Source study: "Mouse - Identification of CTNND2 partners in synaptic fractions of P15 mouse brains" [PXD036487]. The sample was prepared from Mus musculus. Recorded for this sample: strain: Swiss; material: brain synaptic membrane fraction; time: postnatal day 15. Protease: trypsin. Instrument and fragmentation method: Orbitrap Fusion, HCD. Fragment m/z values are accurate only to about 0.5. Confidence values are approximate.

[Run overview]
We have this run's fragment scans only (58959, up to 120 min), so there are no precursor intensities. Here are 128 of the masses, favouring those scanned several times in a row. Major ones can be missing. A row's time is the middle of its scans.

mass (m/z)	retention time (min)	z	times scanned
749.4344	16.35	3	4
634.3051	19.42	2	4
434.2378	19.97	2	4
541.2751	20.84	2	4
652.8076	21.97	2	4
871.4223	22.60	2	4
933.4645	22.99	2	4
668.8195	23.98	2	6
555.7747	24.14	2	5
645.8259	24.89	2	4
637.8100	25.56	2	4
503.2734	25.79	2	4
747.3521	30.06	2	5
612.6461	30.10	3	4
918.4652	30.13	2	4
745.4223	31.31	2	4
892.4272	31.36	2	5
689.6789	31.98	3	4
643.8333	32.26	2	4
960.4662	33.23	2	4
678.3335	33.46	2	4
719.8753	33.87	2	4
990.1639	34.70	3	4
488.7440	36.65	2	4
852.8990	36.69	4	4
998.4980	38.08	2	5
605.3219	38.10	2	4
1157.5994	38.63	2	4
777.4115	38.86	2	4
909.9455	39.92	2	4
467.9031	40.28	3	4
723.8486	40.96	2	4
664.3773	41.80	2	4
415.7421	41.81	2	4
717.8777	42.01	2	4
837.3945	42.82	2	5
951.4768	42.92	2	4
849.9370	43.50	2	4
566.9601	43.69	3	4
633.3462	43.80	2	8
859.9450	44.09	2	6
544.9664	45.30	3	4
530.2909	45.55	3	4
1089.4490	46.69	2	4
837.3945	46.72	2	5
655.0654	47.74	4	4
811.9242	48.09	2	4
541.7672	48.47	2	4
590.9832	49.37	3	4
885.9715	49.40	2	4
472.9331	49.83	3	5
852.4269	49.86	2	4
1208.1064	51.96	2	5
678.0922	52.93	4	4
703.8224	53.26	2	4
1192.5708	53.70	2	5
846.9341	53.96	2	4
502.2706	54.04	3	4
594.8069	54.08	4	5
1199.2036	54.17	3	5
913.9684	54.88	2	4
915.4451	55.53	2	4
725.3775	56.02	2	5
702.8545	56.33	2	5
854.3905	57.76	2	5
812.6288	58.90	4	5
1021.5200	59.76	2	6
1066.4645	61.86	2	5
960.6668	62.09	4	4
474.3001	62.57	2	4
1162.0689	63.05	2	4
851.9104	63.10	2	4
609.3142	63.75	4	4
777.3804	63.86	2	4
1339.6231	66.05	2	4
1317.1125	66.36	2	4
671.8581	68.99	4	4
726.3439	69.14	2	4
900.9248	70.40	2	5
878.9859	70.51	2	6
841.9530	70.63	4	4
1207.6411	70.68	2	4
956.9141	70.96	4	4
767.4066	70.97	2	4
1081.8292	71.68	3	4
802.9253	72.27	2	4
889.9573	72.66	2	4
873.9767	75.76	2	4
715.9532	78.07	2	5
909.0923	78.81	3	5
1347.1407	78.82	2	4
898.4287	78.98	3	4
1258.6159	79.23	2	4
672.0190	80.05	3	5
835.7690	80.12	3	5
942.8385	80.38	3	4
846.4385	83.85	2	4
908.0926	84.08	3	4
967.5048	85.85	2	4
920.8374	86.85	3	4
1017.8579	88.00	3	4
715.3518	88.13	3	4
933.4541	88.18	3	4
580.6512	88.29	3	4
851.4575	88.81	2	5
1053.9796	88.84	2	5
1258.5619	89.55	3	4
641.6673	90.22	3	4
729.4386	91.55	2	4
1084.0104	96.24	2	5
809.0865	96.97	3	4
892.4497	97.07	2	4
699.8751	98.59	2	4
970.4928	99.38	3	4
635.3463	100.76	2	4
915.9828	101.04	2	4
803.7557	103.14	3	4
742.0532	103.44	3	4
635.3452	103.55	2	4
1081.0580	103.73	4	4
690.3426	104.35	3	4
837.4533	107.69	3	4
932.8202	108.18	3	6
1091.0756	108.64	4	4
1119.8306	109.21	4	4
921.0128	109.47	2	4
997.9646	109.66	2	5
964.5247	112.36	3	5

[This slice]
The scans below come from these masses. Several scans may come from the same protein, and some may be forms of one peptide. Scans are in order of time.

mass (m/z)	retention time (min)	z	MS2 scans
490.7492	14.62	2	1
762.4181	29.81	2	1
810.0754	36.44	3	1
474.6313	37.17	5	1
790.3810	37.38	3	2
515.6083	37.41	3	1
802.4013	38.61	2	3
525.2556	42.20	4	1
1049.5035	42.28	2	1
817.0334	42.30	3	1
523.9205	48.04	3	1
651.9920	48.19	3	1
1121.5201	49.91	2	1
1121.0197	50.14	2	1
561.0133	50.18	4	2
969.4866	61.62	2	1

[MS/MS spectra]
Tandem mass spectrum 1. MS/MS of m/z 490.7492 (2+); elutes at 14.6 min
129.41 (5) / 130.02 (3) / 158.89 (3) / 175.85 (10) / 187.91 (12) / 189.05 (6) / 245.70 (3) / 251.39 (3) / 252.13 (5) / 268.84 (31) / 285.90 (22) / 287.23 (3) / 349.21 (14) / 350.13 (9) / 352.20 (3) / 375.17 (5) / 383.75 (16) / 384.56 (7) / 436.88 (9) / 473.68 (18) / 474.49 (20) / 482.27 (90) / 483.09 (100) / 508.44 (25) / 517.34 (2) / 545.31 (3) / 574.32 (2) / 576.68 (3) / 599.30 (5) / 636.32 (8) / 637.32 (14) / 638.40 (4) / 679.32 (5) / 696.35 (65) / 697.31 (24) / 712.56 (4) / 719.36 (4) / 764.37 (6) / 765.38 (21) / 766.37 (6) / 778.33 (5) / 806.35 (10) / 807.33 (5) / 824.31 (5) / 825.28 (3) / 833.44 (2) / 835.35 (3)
Explained peaks:
- y3+, 349.21
- y5+, 599.30
- y6+, 696.35
- b4+, 545.31
- b6+, 719.36
- b7+, 806.35
- y6-NH3+, 679.32
- y7-NH3+, 835.35
- a4+, 517.34
- y6+ isotope, 697.31
- b7+ isotope, 807.33
Possible identities:
1. QRPYSSSR (very high, 99%)
Source protein: Catenin delta-2 (Ctnnd2, O35927)

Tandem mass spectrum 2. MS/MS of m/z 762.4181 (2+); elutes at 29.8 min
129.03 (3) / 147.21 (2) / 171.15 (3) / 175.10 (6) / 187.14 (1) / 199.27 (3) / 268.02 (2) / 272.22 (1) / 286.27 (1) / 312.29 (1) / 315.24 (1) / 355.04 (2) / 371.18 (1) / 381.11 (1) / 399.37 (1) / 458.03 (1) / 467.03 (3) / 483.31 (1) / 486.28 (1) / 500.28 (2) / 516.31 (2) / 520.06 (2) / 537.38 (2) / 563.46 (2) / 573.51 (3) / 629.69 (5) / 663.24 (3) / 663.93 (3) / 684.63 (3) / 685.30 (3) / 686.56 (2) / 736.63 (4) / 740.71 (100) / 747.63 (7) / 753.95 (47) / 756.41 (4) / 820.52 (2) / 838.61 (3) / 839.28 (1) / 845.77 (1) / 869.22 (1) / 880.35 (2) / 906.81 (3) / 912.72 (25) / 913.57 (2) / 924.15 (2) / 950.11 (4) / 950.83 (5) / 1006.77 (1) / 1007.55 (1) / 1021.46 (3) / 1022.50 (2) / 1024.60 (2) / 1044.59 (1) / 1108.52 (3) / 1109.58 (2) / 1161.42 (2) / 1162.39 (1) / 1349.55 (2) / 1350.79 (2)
Explained peaks:
- y1+, 175.10
- y6+, 686.56
- y9++, 520.06
- b2+, 199.27
- b8+, 838.61
- a2+, 171.15
Possible identities:
1. TPSISPVRVSPNNR (very high, 99%)
Source protein: Catenin delta-2 (Ctnnd2, O35927)

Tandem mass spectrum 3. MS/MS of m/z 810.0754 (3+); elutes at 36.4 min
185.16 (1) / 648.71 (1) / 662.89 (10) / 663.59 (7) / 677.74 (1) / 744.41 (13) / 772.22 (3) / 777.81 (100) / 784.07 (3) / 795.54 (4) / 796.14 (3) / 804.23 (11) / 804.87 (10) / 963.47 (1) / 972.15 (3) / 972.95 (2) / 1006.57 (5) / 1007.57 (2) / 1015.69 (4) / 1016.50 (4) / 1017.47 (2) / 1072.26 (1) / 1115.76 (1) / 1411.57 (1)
Explained peaks:
- y13++, 662.89
- y15++, 796.14
- y18++, 972.15
- y19++, 1015.69
- b14-H3PO4++ or y21+++, 744.41
- prec-H3PO4+++, 777.81
- prec-H2O+++, 804.23
Possible identities:
1. TPSISPVRVS[Phospho]PNNRSASAPASPR (low, 40%)
2. TPSIS[Phospho]PVRVSPNNRSASAPASPR (very low, 30%)
The site of the modification is ambiguous.
Source protein: Catenin delta-2 (Ctnnd2, O35927), if the peptide is right

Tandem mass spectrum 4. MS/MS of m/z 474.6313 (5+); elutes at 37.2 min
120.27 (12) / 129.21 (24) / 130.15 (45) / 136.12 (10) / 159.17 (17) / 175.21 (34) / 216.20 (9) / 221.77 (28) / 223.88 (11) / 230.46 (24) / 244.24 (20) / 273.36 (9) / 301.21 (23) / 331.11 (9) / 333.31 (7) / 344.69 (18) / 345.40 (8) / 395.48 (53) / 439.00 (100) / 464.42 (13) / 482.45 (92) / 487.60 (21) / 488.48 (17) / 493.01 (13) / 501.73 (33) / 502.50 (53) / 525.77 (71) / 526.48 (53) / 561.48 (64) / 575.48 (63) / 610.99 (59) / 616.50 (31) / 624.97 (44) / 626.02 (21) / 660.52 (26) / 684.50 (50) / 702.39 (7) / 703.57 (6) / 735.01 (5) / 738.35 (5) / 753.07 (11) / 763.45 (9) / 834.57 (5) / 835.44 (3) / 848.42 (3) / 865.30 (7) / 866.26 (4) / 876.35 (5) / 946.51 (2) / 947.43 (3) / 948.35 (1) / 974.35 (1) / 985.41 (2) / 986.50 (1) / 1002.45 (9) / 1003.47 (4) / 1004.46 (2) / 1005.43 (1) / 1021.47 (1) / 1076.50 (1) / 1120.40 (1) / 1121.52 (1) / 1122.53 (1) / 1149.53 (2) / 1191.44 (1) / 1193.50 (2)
Explained peaks:
- y1+, 175.21
- y3++, 223.88
- y4+, 575.48
- y5++, 344.69
- y6++, 395.48
- y7++, 439.00
- y8++, 482.45
- y9++, 525.77
- y10++, 561.48
- y11++, 610.99
- y12++, 684.50
- y13++, 753.07
- y14++, 834.57
- b2+, 244.24
- b3+, 301.21
- b6+, 702.39
- b8+, 1002.45
- b8++, 501.73
- b10++, 624.97
- b11++, 660.52
- b7-NH3+, 848.42
- b13-H2O++, 738.35
- a2+, 216.20
- imm F, 120.27
- imm Y, 136.12
- imm W, 159.17
- b8+ isotope, 1003.47
Possible identities:
1. KDGWSQYHFVASSSTIERDR (very high, 99%)
Source protein: Catenin delta-2 (Ctnnd2, O35927)

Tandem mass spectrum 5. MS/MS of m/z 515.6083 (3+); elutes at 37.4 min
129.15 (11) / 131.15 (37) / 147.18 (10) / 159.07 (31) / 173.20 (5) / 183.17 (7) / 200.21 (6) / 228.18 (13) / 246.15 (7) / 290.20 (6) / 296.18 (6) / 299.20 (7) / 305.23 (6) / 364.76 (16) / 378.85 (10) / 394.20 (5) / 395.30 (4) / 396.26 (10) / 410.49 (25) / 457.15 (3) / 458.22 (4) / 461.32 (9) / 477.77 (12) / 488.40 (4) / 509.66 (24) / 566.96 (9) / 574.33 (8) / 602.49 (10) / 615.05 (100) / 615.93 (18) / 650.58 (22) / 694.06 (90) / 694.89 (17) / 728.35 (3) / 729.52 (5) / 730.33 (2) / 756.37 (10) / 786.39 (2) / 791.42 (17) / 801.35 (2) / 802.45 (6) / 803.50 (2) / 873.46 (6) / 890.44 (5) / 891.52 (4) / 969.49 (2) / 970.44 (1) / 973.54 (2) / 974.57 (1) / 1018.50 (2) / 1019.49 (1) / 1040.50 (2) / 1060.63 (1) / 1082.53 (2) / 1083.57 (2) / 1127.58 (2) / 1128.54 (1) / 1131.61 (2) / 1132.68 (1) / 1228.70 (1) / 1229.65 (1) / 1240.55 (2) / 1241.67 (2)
Explained peaks:
- y1+, 147.18
- y5++, 296.18
- y8+, 973.54
- y9+, 1060.63
- y10+, 1131.61
- y11+, 1228.70
- y11++, 615.05
- y11+++, 410.49
- y12++, 650.58
- y13++, 694.06
- y14++, 729.52
- b2+, 159.07
- b3+, 246.15
- b10++, 477.77
- y1-H2O+, 129.15
- y5-NH3+, 574.33
- b3-H2O+, 228.18
- b4-H2O+, 299.20
- b5-H2O+, 396.26
- a2+, 131.15
- prec-H2O+++, 509.66
- y8+ isotope, 974.57
- y10+ isotope, 1132.68
Possible identities:
1. SASAPASPREMISLK (very high, 98%)
Source protein: Catenin delta-2 (Ctnnd2, O35927)

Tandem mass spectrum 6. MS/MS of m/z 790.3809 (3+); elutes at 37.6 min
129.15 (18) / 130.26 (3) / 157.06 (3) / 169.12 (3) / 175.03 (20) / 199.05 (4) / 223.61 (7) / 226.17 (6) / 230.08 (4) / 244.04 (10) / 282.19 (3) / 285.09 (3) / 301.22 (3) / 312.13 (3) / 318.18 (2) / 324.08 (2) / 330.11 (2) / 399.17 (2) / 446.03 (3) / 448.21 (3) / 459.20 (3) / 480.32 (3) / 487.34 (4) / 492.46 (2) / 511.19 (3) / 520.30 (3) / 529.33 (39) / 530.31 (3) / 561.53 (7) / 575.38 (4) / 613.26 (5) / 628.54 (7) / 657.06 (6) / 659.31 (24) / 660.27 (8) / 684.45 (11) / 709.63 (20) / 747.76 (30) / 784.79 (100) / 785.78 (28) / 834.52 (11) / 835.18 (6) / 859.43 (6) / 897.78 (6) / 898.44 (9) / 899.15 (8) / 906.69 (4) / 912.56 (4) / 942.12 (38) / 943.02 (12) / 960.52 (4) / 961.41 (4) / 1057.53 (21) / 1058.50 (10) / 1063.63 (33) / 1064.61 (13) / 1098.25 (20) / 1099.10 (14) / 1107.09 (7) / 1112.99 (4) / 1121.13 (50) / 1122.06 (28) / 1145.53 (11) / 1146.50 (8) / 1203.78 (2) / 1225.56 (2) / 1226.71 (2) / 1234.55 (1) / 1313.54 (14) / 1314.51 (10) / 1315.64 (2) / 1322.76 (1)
Same neutral mass as scan 4, at another charge and at about the same time. Shared peaks include that scan's b2+, b3+, y1+, y3++, y12++ and y14++.
Explained peaks:
- y1+, 175.03
- y3+, 446.03
- y3++, 223.61
- y12++, 684.45
- y14++, 834.52
- y16++, 942.12
- y18++, 1063.63
- y18+++, 709.63
- y19++, 1121.13
- b2+, 244.04
- b3+, 301.22
- b4+, 487.34
- b16++, 897.78
- b19++, 1098.25
- y1-H2O+, 157.06
- y7-NH3+, 859.43
- b2-H2O+, 226.17
- a4+, 459.20
- b13++ or y19+++, 747.76
Possible identities:
1. KDGWSQYHFVASSSTIERDR (very high, 99%)
Source protein: Catenin delta-2 (Ctnnd2, O35927)

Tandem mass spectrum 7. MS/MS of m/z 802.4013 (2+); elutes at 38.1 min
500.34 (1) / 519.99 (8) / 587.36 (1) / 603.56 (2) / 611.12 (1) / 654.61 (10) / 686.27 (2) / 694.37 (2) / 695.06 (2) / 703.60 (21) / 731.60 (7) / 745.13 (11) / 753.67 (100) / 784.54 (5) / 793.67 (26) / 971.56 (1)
Explained peaks:
- y4+, 500.34
- y5+, 587.36
- y9++, 519.99
- y12++, 703.60
- y12-H3PO4++, 654.61
- prec-H3PO4++, 753.67
- prec-H2O++, 793.67
Possible identities:
1. TPSIS[Phospho]PVRVSPNNR (high, 90%)
Source protein: Catenin delta-2 (Ctnnd2, O35927)

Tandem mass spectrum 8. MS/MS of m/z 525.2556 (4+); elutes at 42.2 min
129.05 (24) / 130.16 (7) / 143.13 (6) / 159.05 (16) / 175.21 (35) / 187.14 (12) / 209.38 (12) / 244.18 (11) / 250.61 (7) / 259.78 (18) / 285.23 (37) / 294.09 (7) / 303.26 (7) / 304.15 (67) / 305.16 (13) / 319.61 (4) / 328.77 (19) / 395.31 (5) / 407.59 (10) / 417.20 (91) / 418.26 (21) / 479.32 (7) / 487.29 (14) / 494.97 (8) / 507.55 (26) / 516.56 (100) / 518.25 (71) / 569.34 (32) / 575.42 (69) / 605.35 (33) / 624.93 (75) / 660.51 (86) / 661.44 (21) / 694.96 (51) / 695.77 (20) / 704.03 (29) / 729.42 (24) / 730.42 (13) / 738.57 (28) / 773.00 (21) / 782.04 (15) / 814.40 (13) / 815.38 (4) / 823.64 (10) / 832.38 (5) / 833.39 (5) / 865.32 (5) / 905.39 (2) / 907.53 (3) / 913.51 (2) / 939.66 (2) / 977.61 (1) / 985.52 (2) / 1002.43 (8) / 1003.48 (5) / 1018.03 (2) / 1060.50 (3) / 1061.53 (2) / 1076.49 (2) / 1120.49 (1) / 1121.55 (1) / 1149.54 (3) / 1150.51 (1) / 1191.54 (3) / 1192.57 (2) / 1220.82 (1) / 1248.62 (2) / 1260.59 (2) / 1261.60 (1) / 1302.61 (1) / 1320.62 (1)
Against scan 4, this peptide measures about 271.13 Da lighter. The peaks in common include scan 4's b8+, b10++, b11++ and y1+. Moved by the same mass, divided by the ion's charge: scan 4's y4+ to 304.15 (y2+ here), y5++ to 209.38 (y3++ here), y6++ to 259.78 (y4++ here), y7++ to 303.26 (y5++ here).
Explained peaks:
- y1+, 175.21
- y2+, 304.15
- y3+, 417.20
- y3++, 209.38
- y4+, 518.25
- y4++, 259.78
- y5+, 605.35
- y5++, 303.26
- b4+, 487.29
- b7+, 865.32
- b8+, 1002.43
- b9+, 1149.54
- b9++, 575.42
- b10+, 1248.62
- b10++, 624.93
- b11++, 660.51
- b12++, 704.03
- y8-NH3+, 833.39
- b12-H2O++, 694.96
- b13-H2O++, 738.57
- b14-H2O++, 782.04
- b2+ or b4++, 244.18
- imm W, 159.05
- y3+ isotope, 418.26
- b8+ isotope, 1003.48
- b9+ isotope, 1150.51
Possible identities:
1. KDGWSQYHFVASSSTIER (very high, 99%)
Source protein: Catenin delta-2 (Ctnnd2, O35927)

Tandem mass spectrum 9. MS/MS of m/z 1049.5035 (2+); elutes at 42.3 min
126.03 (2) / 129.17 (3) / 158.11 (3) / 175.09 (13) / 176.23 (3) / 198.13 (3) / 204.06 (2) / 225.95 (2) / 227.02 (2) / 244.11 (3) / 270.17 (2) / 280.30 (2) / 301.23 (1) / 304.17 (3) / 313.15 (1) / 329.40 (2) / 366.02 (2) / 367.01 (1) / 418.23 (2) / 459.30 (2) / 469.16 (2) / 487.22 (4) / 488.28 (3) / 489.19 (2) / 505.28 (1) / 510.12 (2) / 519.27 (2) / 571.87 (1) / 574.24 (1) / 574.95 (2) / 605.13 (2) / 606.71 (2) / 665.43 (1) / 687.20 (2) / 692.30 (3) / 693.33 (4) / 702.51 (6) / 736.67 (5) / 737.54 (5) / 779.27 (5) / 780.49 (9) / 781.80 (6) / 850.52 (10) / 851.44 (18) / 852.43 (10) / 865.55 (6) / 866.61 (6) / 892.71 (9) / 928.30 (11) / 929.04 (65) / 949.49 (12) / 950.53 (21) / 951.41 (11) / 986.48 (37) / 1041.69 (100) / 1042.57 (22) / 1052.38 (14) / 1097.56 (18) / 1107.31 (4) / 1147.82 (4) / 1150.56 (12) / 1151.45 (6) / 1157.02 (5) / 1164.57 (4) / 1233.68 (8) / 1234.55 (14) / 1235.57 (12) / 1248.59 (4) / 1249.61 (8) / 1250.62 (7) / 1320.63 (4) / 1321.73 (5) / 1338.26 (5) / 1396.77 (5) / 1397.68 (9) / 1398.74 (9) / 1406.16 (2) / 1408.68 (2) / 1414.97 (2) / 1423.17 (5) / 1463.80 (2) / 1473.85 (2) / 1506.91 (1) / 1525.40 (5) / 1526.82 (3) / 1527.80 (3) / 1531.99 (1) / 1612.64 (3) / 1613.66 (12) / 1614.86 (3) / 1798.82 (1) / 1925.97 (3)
Same neutral mass as scan 8, at another charge and at about the same time. The peaks in common include scan 8's b4+, b7+, b10+, y1+ and y2+.
Explained peaks:
- y1+, 175.09
- y2+, 304.17
- y6+, 692.30
- y7+, 779.27
- y8+, 850.52
- y9+, 949.49
- y11+, 1233.68
- y12+, 1396.77
- y16++, 928.30
- b2+, 244.11
- b4+, 487.22
- b5+, 574.24
- b6+, 702.51
- b7+, 865.55
- b10+, 1248.59
- y1-NH3+, 158.11
Possible identities:
1. KDGWSQYHFVASSSTIER (high, 90%)
Source protein: Catenin delta-2 (Ctnnd2, O35927)

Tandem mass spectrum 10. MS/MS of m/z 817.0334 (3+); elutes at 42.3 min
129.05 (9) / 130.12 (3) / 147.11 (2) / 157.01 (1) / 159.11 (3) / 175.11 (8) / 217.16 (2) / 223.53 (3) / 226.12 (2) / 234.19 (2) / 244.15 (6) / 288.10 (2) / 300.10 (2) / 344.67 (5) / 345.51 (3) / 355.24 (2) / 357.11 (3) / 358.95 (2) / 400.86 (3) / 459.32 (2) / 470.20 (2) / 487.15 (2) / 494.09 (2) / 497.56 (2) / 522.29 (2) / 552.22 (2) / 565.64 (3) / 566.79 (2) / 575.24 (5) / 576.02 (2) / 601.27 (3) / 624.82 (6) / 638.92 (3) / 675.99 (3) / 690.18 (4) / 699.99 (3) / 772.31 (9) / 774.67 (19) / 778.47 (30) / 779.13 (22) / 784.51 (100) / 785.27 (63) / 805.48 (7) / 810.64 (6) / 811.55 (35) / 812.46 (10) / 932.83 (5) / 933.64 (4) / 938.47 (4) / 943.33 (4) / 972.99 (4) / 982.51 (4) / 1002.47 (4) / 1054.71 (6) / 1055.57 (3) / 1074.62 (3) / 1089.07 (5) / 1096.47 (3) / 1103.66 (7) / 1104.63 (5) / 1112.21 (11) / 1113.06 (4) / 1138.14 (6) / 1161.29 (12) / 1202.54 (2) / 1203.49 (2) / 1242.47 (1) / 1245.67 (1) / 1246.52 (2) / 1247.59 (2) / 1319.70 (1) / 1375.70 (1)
Explained peaks:
- y1+, 175.11
- y5++, 344.67
- y10++, 601.27
- y19++, 1161.29
- y19+++, 774.67
- b2+, 244.15
- b4+, 487.15
- b10++, 624.82
- b11+, 1319.70
- b19++, 1138.14
- y6-NH3+, 772.31
- y11-H3PO4+, 1202.54
- y18-H3PO4++, 1054.71
- y19-H3PO4++, 1112.21
- b2-H2O+, 226.12
- b13-H2O++, 778.47
- b13-NH3++, 779.13
- b19-H3PO4++, 1089.07
- prec-H3PO4+++, 784.51
- imm W, 159.11
Possible identities:
1. KDGWSQYHFVASS[Phospho]STIERDR (low, 40%)
2. KDGWSQYHFVASSS[Phospho]TIERDR (very low, 35%)
3. KDGWSQYHFVAS[Phospho]SSTIERDR (very low, 15%)
4. KDGWSQYHFVASSST[Phospho]IERDR (very low, 5%)
The site of the modification is ambiguous.
Source protein: Catenin delta-2 (Ctnnd2, O35927)

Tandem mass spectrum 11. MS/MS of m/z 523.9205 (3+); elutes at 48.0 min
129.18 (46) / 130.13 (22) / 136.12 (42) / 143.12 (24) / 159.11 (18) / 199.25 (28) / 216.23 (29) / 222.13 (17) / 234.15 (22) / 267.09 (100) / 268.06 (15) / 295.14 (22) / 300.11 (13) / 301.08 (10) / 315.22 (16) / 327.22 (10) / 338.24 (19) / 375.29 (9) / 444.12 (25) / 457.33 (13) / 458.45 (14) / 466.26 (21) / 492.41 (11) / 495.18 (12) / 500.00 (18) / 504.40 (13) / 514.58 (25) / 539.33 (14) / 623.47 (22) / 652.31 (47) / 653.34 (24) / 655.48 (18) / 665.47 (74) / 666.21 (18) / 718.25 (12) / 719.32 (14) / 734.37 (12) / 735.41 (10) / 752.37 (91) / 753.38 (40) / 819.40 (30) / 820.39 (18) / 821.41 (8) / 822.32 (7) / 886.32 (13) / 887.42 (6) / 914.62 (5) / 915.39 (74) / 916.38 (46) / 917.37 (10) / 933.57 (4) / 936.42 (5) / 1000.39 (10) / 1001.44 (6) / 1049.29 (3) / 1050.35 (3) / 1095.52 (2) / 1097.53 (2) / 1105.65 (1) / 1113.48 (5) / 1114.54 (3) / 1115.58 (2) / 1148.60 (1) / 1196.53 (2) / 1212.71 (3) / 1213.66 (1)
Explained peaks:
- y2+, 338.24
- y3+, 466.26
- y4+, 652.31
- y6+, 886.32
- y6++, 444.12
- y7+, 1000.39
- y8+, 1113.48
- y9+, 1212.71
- b2+, 143.12
- b5+, 457.33
- y8-H2O+, 1095.52
- imm Y, 136.12
- imm W, 159.11
- y4+ isotope, 653.34
- y6+ isotope, 887.42
- y7+ isotope, 1001.44
- y8+ isotope, 1114.54
- y9+ isotope, 1213.66
Possible identities:
1. AASQVLNSM[Oxidation]WQYR (very high, 99%)
Source protein: Catenin delta-2 (Ctnnd2, O35927)

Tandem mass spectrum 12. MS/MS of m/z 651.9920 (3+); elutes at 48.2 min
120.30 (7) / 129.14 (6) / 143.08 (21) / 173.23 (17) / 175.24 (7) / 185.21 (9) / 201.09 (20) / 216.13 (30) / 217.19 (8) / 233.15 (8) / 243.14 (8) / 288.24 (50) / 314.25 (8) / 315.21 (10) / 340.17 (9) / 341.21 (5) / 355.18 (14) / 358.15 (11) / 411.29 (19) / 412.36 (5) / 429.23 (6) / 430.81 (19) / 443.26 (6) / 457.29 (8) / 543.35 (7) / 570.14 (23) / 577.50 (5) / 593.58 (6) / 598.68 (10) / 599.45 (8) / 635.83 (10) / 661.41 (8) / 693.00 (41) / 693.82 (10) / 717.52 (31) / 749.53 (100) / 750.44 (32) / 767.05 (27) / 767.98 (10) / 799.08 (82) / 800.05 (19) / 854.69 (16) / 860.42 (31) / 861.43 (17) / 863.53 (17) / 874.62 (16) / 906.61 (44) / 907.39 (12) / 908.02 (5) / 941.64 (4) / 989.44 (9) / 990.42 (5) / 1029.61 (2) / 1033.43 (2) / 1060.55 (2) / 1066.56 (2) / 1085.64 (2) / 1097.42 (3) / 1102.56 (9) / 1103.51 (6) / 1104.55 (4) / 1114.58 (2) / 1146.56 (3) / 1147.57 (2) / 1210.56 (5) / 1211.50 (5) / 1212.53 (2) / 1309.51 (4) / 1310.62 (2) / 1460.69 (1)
Compared with scan 11, this peptide measures about 384.21 Da heavier. Recurring here: that scan's b2+ and b5+. Shifted by that mass, divided by the ion's charge: scan 11's y6++ to 635.83 (y9++ here).
Explained peaks:
- y1+, 175.24
- y2+, 288.24
- y9++, 635.83
- y10++, 693.00
- y11++, 749.53
- y12++, 799.08
- y14++, 906.61
- b2+, 143.08
- b4+, 358.15
- b5+, 457.29
- b4-H2O+, 340.17
- a5+, 429.23
Possible identities:
1. AASQVLNSM[Oxidation]WQYRDLR (very high, 99%)
Source protein: Catenin delta-2 (Ctnnd2, O35927)

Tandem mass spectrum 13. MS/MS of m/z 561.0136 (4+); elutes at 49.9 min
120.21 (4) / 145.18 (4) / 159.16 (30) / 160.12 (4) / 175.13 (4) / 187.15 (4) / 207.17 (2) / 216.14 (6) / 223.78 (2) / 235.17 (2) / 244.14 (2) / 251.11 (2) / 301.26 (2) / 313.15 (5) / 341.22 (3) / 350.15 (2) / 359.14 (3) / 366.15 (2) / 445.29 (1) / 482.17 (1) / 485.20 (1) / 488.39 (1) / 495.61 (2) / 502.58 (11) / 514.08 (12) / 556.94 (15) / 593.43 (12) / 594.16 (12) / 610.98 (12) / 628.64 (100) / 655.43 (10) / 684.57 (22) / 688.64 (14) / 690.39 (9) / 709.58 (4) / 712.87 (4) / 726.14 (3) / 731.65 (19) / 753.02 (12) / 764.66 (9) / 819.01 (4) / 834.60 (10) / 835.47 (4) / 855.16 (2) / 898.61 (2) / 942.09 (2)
Against scan 4, the neutral mass is about 128.09 Da lighter. The peaks in common include that scan's y1+, y11++, y12++, y13++ and y14++.
Explained peaks:
- y1+, 175.13
- y5+, 688.64
- y11++, 610.98
- y12++, 684.57
- y13++, 753.02
- y13+++, 502.58
- y14++, 834.60
- y16+++, 628.64
- y17+++, 690.39
- y18+++, 709.58
- b3+, 359.14
- b3-H2O+, 341.22
- a2+, 145.18
- imm F, 120.21
- imm W, 159.16
Possible identities:
1. DGWSQYHFVASSSTIERDR (very high, 99%)
Source protein: Catenin delta-2 (Ctnnd2, O35927)

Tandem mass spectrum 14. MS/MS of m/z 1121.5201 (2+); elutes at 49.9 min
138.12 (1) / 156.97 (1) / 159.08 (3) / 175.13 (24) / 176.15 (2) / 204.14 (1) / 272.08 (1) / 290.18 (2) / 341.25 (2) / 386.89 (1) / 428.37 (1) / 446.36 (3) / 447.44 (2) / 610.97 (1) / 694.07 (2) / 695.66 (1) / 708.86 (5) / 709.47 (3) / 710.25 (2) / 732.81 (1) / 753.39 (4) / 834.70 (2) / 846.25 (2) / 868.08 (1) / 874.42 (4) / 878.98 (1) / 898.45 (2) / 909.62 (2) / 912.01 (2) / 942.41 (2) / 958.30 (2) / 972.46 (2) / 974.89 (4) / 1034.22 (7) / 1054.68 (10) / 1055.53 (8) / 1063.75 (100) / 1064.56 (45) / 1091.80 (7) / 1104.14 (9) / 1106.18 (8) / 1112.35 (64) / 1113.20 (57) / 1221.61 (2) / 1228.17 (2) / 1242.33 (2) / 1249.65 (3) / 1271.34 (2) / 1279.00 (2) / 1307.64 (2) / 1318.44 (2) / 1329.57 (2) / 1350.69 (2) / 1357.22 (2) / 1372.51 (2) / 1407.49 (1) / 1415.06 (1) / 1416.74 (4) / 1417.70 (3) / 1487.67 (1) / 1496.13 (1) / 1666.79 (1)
Explained peaks:
- y1+, 175.13
- y18++, 1063.75
- b7+, 874.42
- b18++, 1034.22
- y12-NH3+, 1350.69
- y18-H2O++, 1054.68
- a6+, 709.47
- a7+, 846.25
- prec-H2O++, 1112.35
- imm W, 159.08
Possible identities:
1. DGWSQYHFVASSSTIERDR with an M+1 precursor (very high, 99%)
Source protein: Catenin delta-2 (Ctnnd2, O35927)

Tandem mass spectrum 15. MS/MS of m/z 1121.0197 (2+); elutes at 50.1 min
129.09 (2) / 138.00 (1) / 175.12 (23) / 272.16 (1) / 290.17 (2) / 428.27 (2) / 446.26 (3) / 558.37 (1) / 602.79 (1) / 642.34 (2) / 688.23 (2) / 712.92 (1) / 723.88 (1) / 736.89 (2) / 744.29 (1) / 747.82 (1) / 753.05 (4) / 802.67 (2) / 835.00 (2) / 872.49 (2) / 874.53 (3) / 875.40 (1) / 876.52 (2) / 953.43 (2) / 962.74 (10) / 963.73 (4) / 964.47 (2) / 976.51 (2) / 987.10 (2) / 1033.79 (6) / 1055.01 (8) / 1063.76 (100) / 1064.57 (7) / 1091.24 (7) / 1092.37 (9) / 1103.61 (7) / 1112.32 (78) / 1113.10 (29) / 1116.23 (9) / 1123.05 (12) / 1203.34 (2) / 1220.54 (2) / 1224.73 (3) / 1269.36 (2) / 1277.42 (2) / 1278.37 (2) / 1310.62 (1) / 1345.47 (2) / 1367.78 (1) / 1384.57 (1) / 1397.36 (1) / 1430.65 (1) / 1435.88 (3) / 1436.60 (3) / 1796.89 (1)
Compared with scan 4, this peptide measures about 128.10 Da lighter. Shared peaks include that scan's y1+ and y13++. Moved by the same mass: that scan's b8+ to 874.53 (b7+ here).
Explained peaks:
- y1+, 175.12
- y2+, 290.17
- y7+, 876.52
- y13++, 753.05
- y18++, 1063.76
- b7+, 874.53
- b11+, 1278.37
- b13-NH3+, 1435.88
- a9+, 1092.37
- prec-H2O++, 1112.32
- b7+ isotope, 875.40
Possible identities:
1. DGWSQYHFVASSSTIERDR (very high, 99%)
Source protein: Catenin delta-2 (Ctnnd2, O35927)

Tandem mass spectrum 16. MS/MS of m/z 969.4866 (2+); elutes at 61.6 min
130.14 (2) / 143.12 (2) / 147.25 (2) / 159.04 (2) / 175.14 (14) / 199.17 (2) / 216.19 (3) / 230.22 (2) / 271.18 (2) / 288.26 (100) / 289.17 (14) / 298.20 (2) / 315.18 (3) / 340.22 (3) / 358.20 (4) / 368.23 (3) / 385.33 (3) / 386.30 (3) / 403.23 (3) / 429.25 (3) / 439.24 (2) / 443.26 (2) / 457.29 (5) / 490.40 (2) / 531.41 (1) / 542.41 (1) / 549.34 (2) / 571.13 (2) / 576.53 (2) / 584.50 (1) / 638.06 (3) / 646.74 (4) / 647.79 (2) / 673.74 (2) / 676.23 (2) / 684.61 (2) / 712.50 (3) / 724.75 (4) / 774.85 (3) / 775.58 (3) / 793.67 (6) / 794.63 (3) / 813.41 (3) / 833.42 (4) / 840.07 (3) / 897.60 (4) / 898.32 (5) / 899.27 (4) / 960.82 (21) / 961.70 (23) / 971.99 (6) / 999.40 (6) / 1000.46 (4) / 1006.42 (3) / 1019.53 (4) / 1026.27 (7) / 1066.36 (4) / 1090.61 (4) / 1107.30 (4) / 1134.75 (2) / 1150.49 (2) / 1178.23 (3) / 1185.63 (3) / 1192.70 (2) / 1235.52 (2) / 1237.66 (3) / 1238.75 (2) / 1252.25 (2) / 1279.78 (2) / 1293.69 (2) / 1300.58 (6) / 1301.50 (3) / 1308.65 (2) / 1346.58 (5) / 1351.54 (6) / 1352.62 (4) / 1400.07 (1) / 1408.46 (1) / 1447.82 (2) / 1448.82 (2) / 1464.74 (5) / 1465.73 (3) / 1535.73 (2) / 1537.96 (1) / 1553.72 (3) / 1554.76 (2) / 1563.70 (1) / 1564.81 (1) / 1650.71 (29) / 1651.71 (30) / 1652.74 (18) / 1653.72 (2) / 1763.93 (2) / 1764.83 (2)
Relative to scan 12, this peptide measures about 16.00 Da lighter. The peaks in common include that scan's b2+, b4+, b5+, y1+ and y2+.
Explained peaks:
- y1+, 175.14
- y2+, 288.26
- y3+, 403.23
- b2+, 143.12
- b3+, 230.22
- b4+, 358.20
- b5+, 457.29
- b13+, 1535.73
- b14+, 1650.71
- b15+, 1763.93
- y2-NH3+, 271.18
- y3-H2O+, 385.33
- y6-NH3+, 833.42
- y7-NH3+, 1019.53
- y8-NH3+, 1150.49
- y9-NH3+, 1237.66
- y11-NH3+, 1464.74
- b4-H2O+, 340.22
- b5-H2O+, 439.24
- a5+, 429.25
- prec-H2O++, 960.82
- imm W, 159.04
- y9-NH3+ isotope, 1238.75
- y11-NH3+ isotope, 1465.73
- b14+ isotope, 1651.71
- b15+ isotope, 1764.83
Possible identities:
1. AASQVLNSMWQYRDLR (very high, 99%)
Source protein: Catenin delta-2 (Ctnnd2, O35927)

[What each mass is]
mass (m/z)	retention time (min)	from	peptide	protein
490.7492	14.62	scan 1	QRPYSSSR	Ctnnd2
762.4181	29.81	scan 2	TPSISPVRVSPNNR	Ctnnd2
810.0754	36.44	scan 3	TPSISPVRVS[Phospho]PNNRSASAPASPR (only a guess)	Ctnnd2, if the peptide is right
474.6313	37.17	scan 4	KDGWSQYHFVASSSTIERDR	Ctnnd2
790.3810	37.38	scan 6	KDGWSQYHFVASSSTIERDR	Ctnnd2
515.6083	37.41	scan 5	SASAPASPREMISLK	Ctnnd2
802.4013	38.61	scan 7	TPSIS[Phospho]PVRVSPNNR	Ctnnd2
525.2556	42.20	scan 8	KDGWSQYHFVASSSTIER	Ctnnd2
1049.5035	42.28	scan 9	KDGWSQYHFVASSSTIER	Ctnnd2
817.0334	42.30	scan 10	KDGWSQYHFVASS[Phospho]STIERDR (site uncertain)	Ctnnd2
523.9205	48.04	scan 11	AASQVLNSM[Oxidation]WQYR	Ctnnd2
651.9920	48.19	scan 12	AASQVLNSM[Oxidation]WQYRDLR	Ctnnd2
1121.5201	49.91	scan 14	DGWSQYHFVASSSTIERDR with an M+1 precursor	Ctnnd2
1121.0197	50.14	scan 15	DGWSQYHFVASSSTIERDR	Ctnnd2
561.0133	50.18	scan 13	DGWSQYHFVASSSTIERDR	Ctnnd2
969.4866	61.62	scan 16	AASQVLNSMWQYRDLR	Ctnnd2

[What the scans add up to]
- Scans 1, 2, 4, 5, 6, 7, 8, 9, 10, 11, 12, 13, 14, 15 and 16: 8 peptides of Catenin delta-2 (Ctnnd2, O35927). These scans cover residues 1030-1045 and 1050-1106 of its 1247 residues. Scan 3 may belong here too.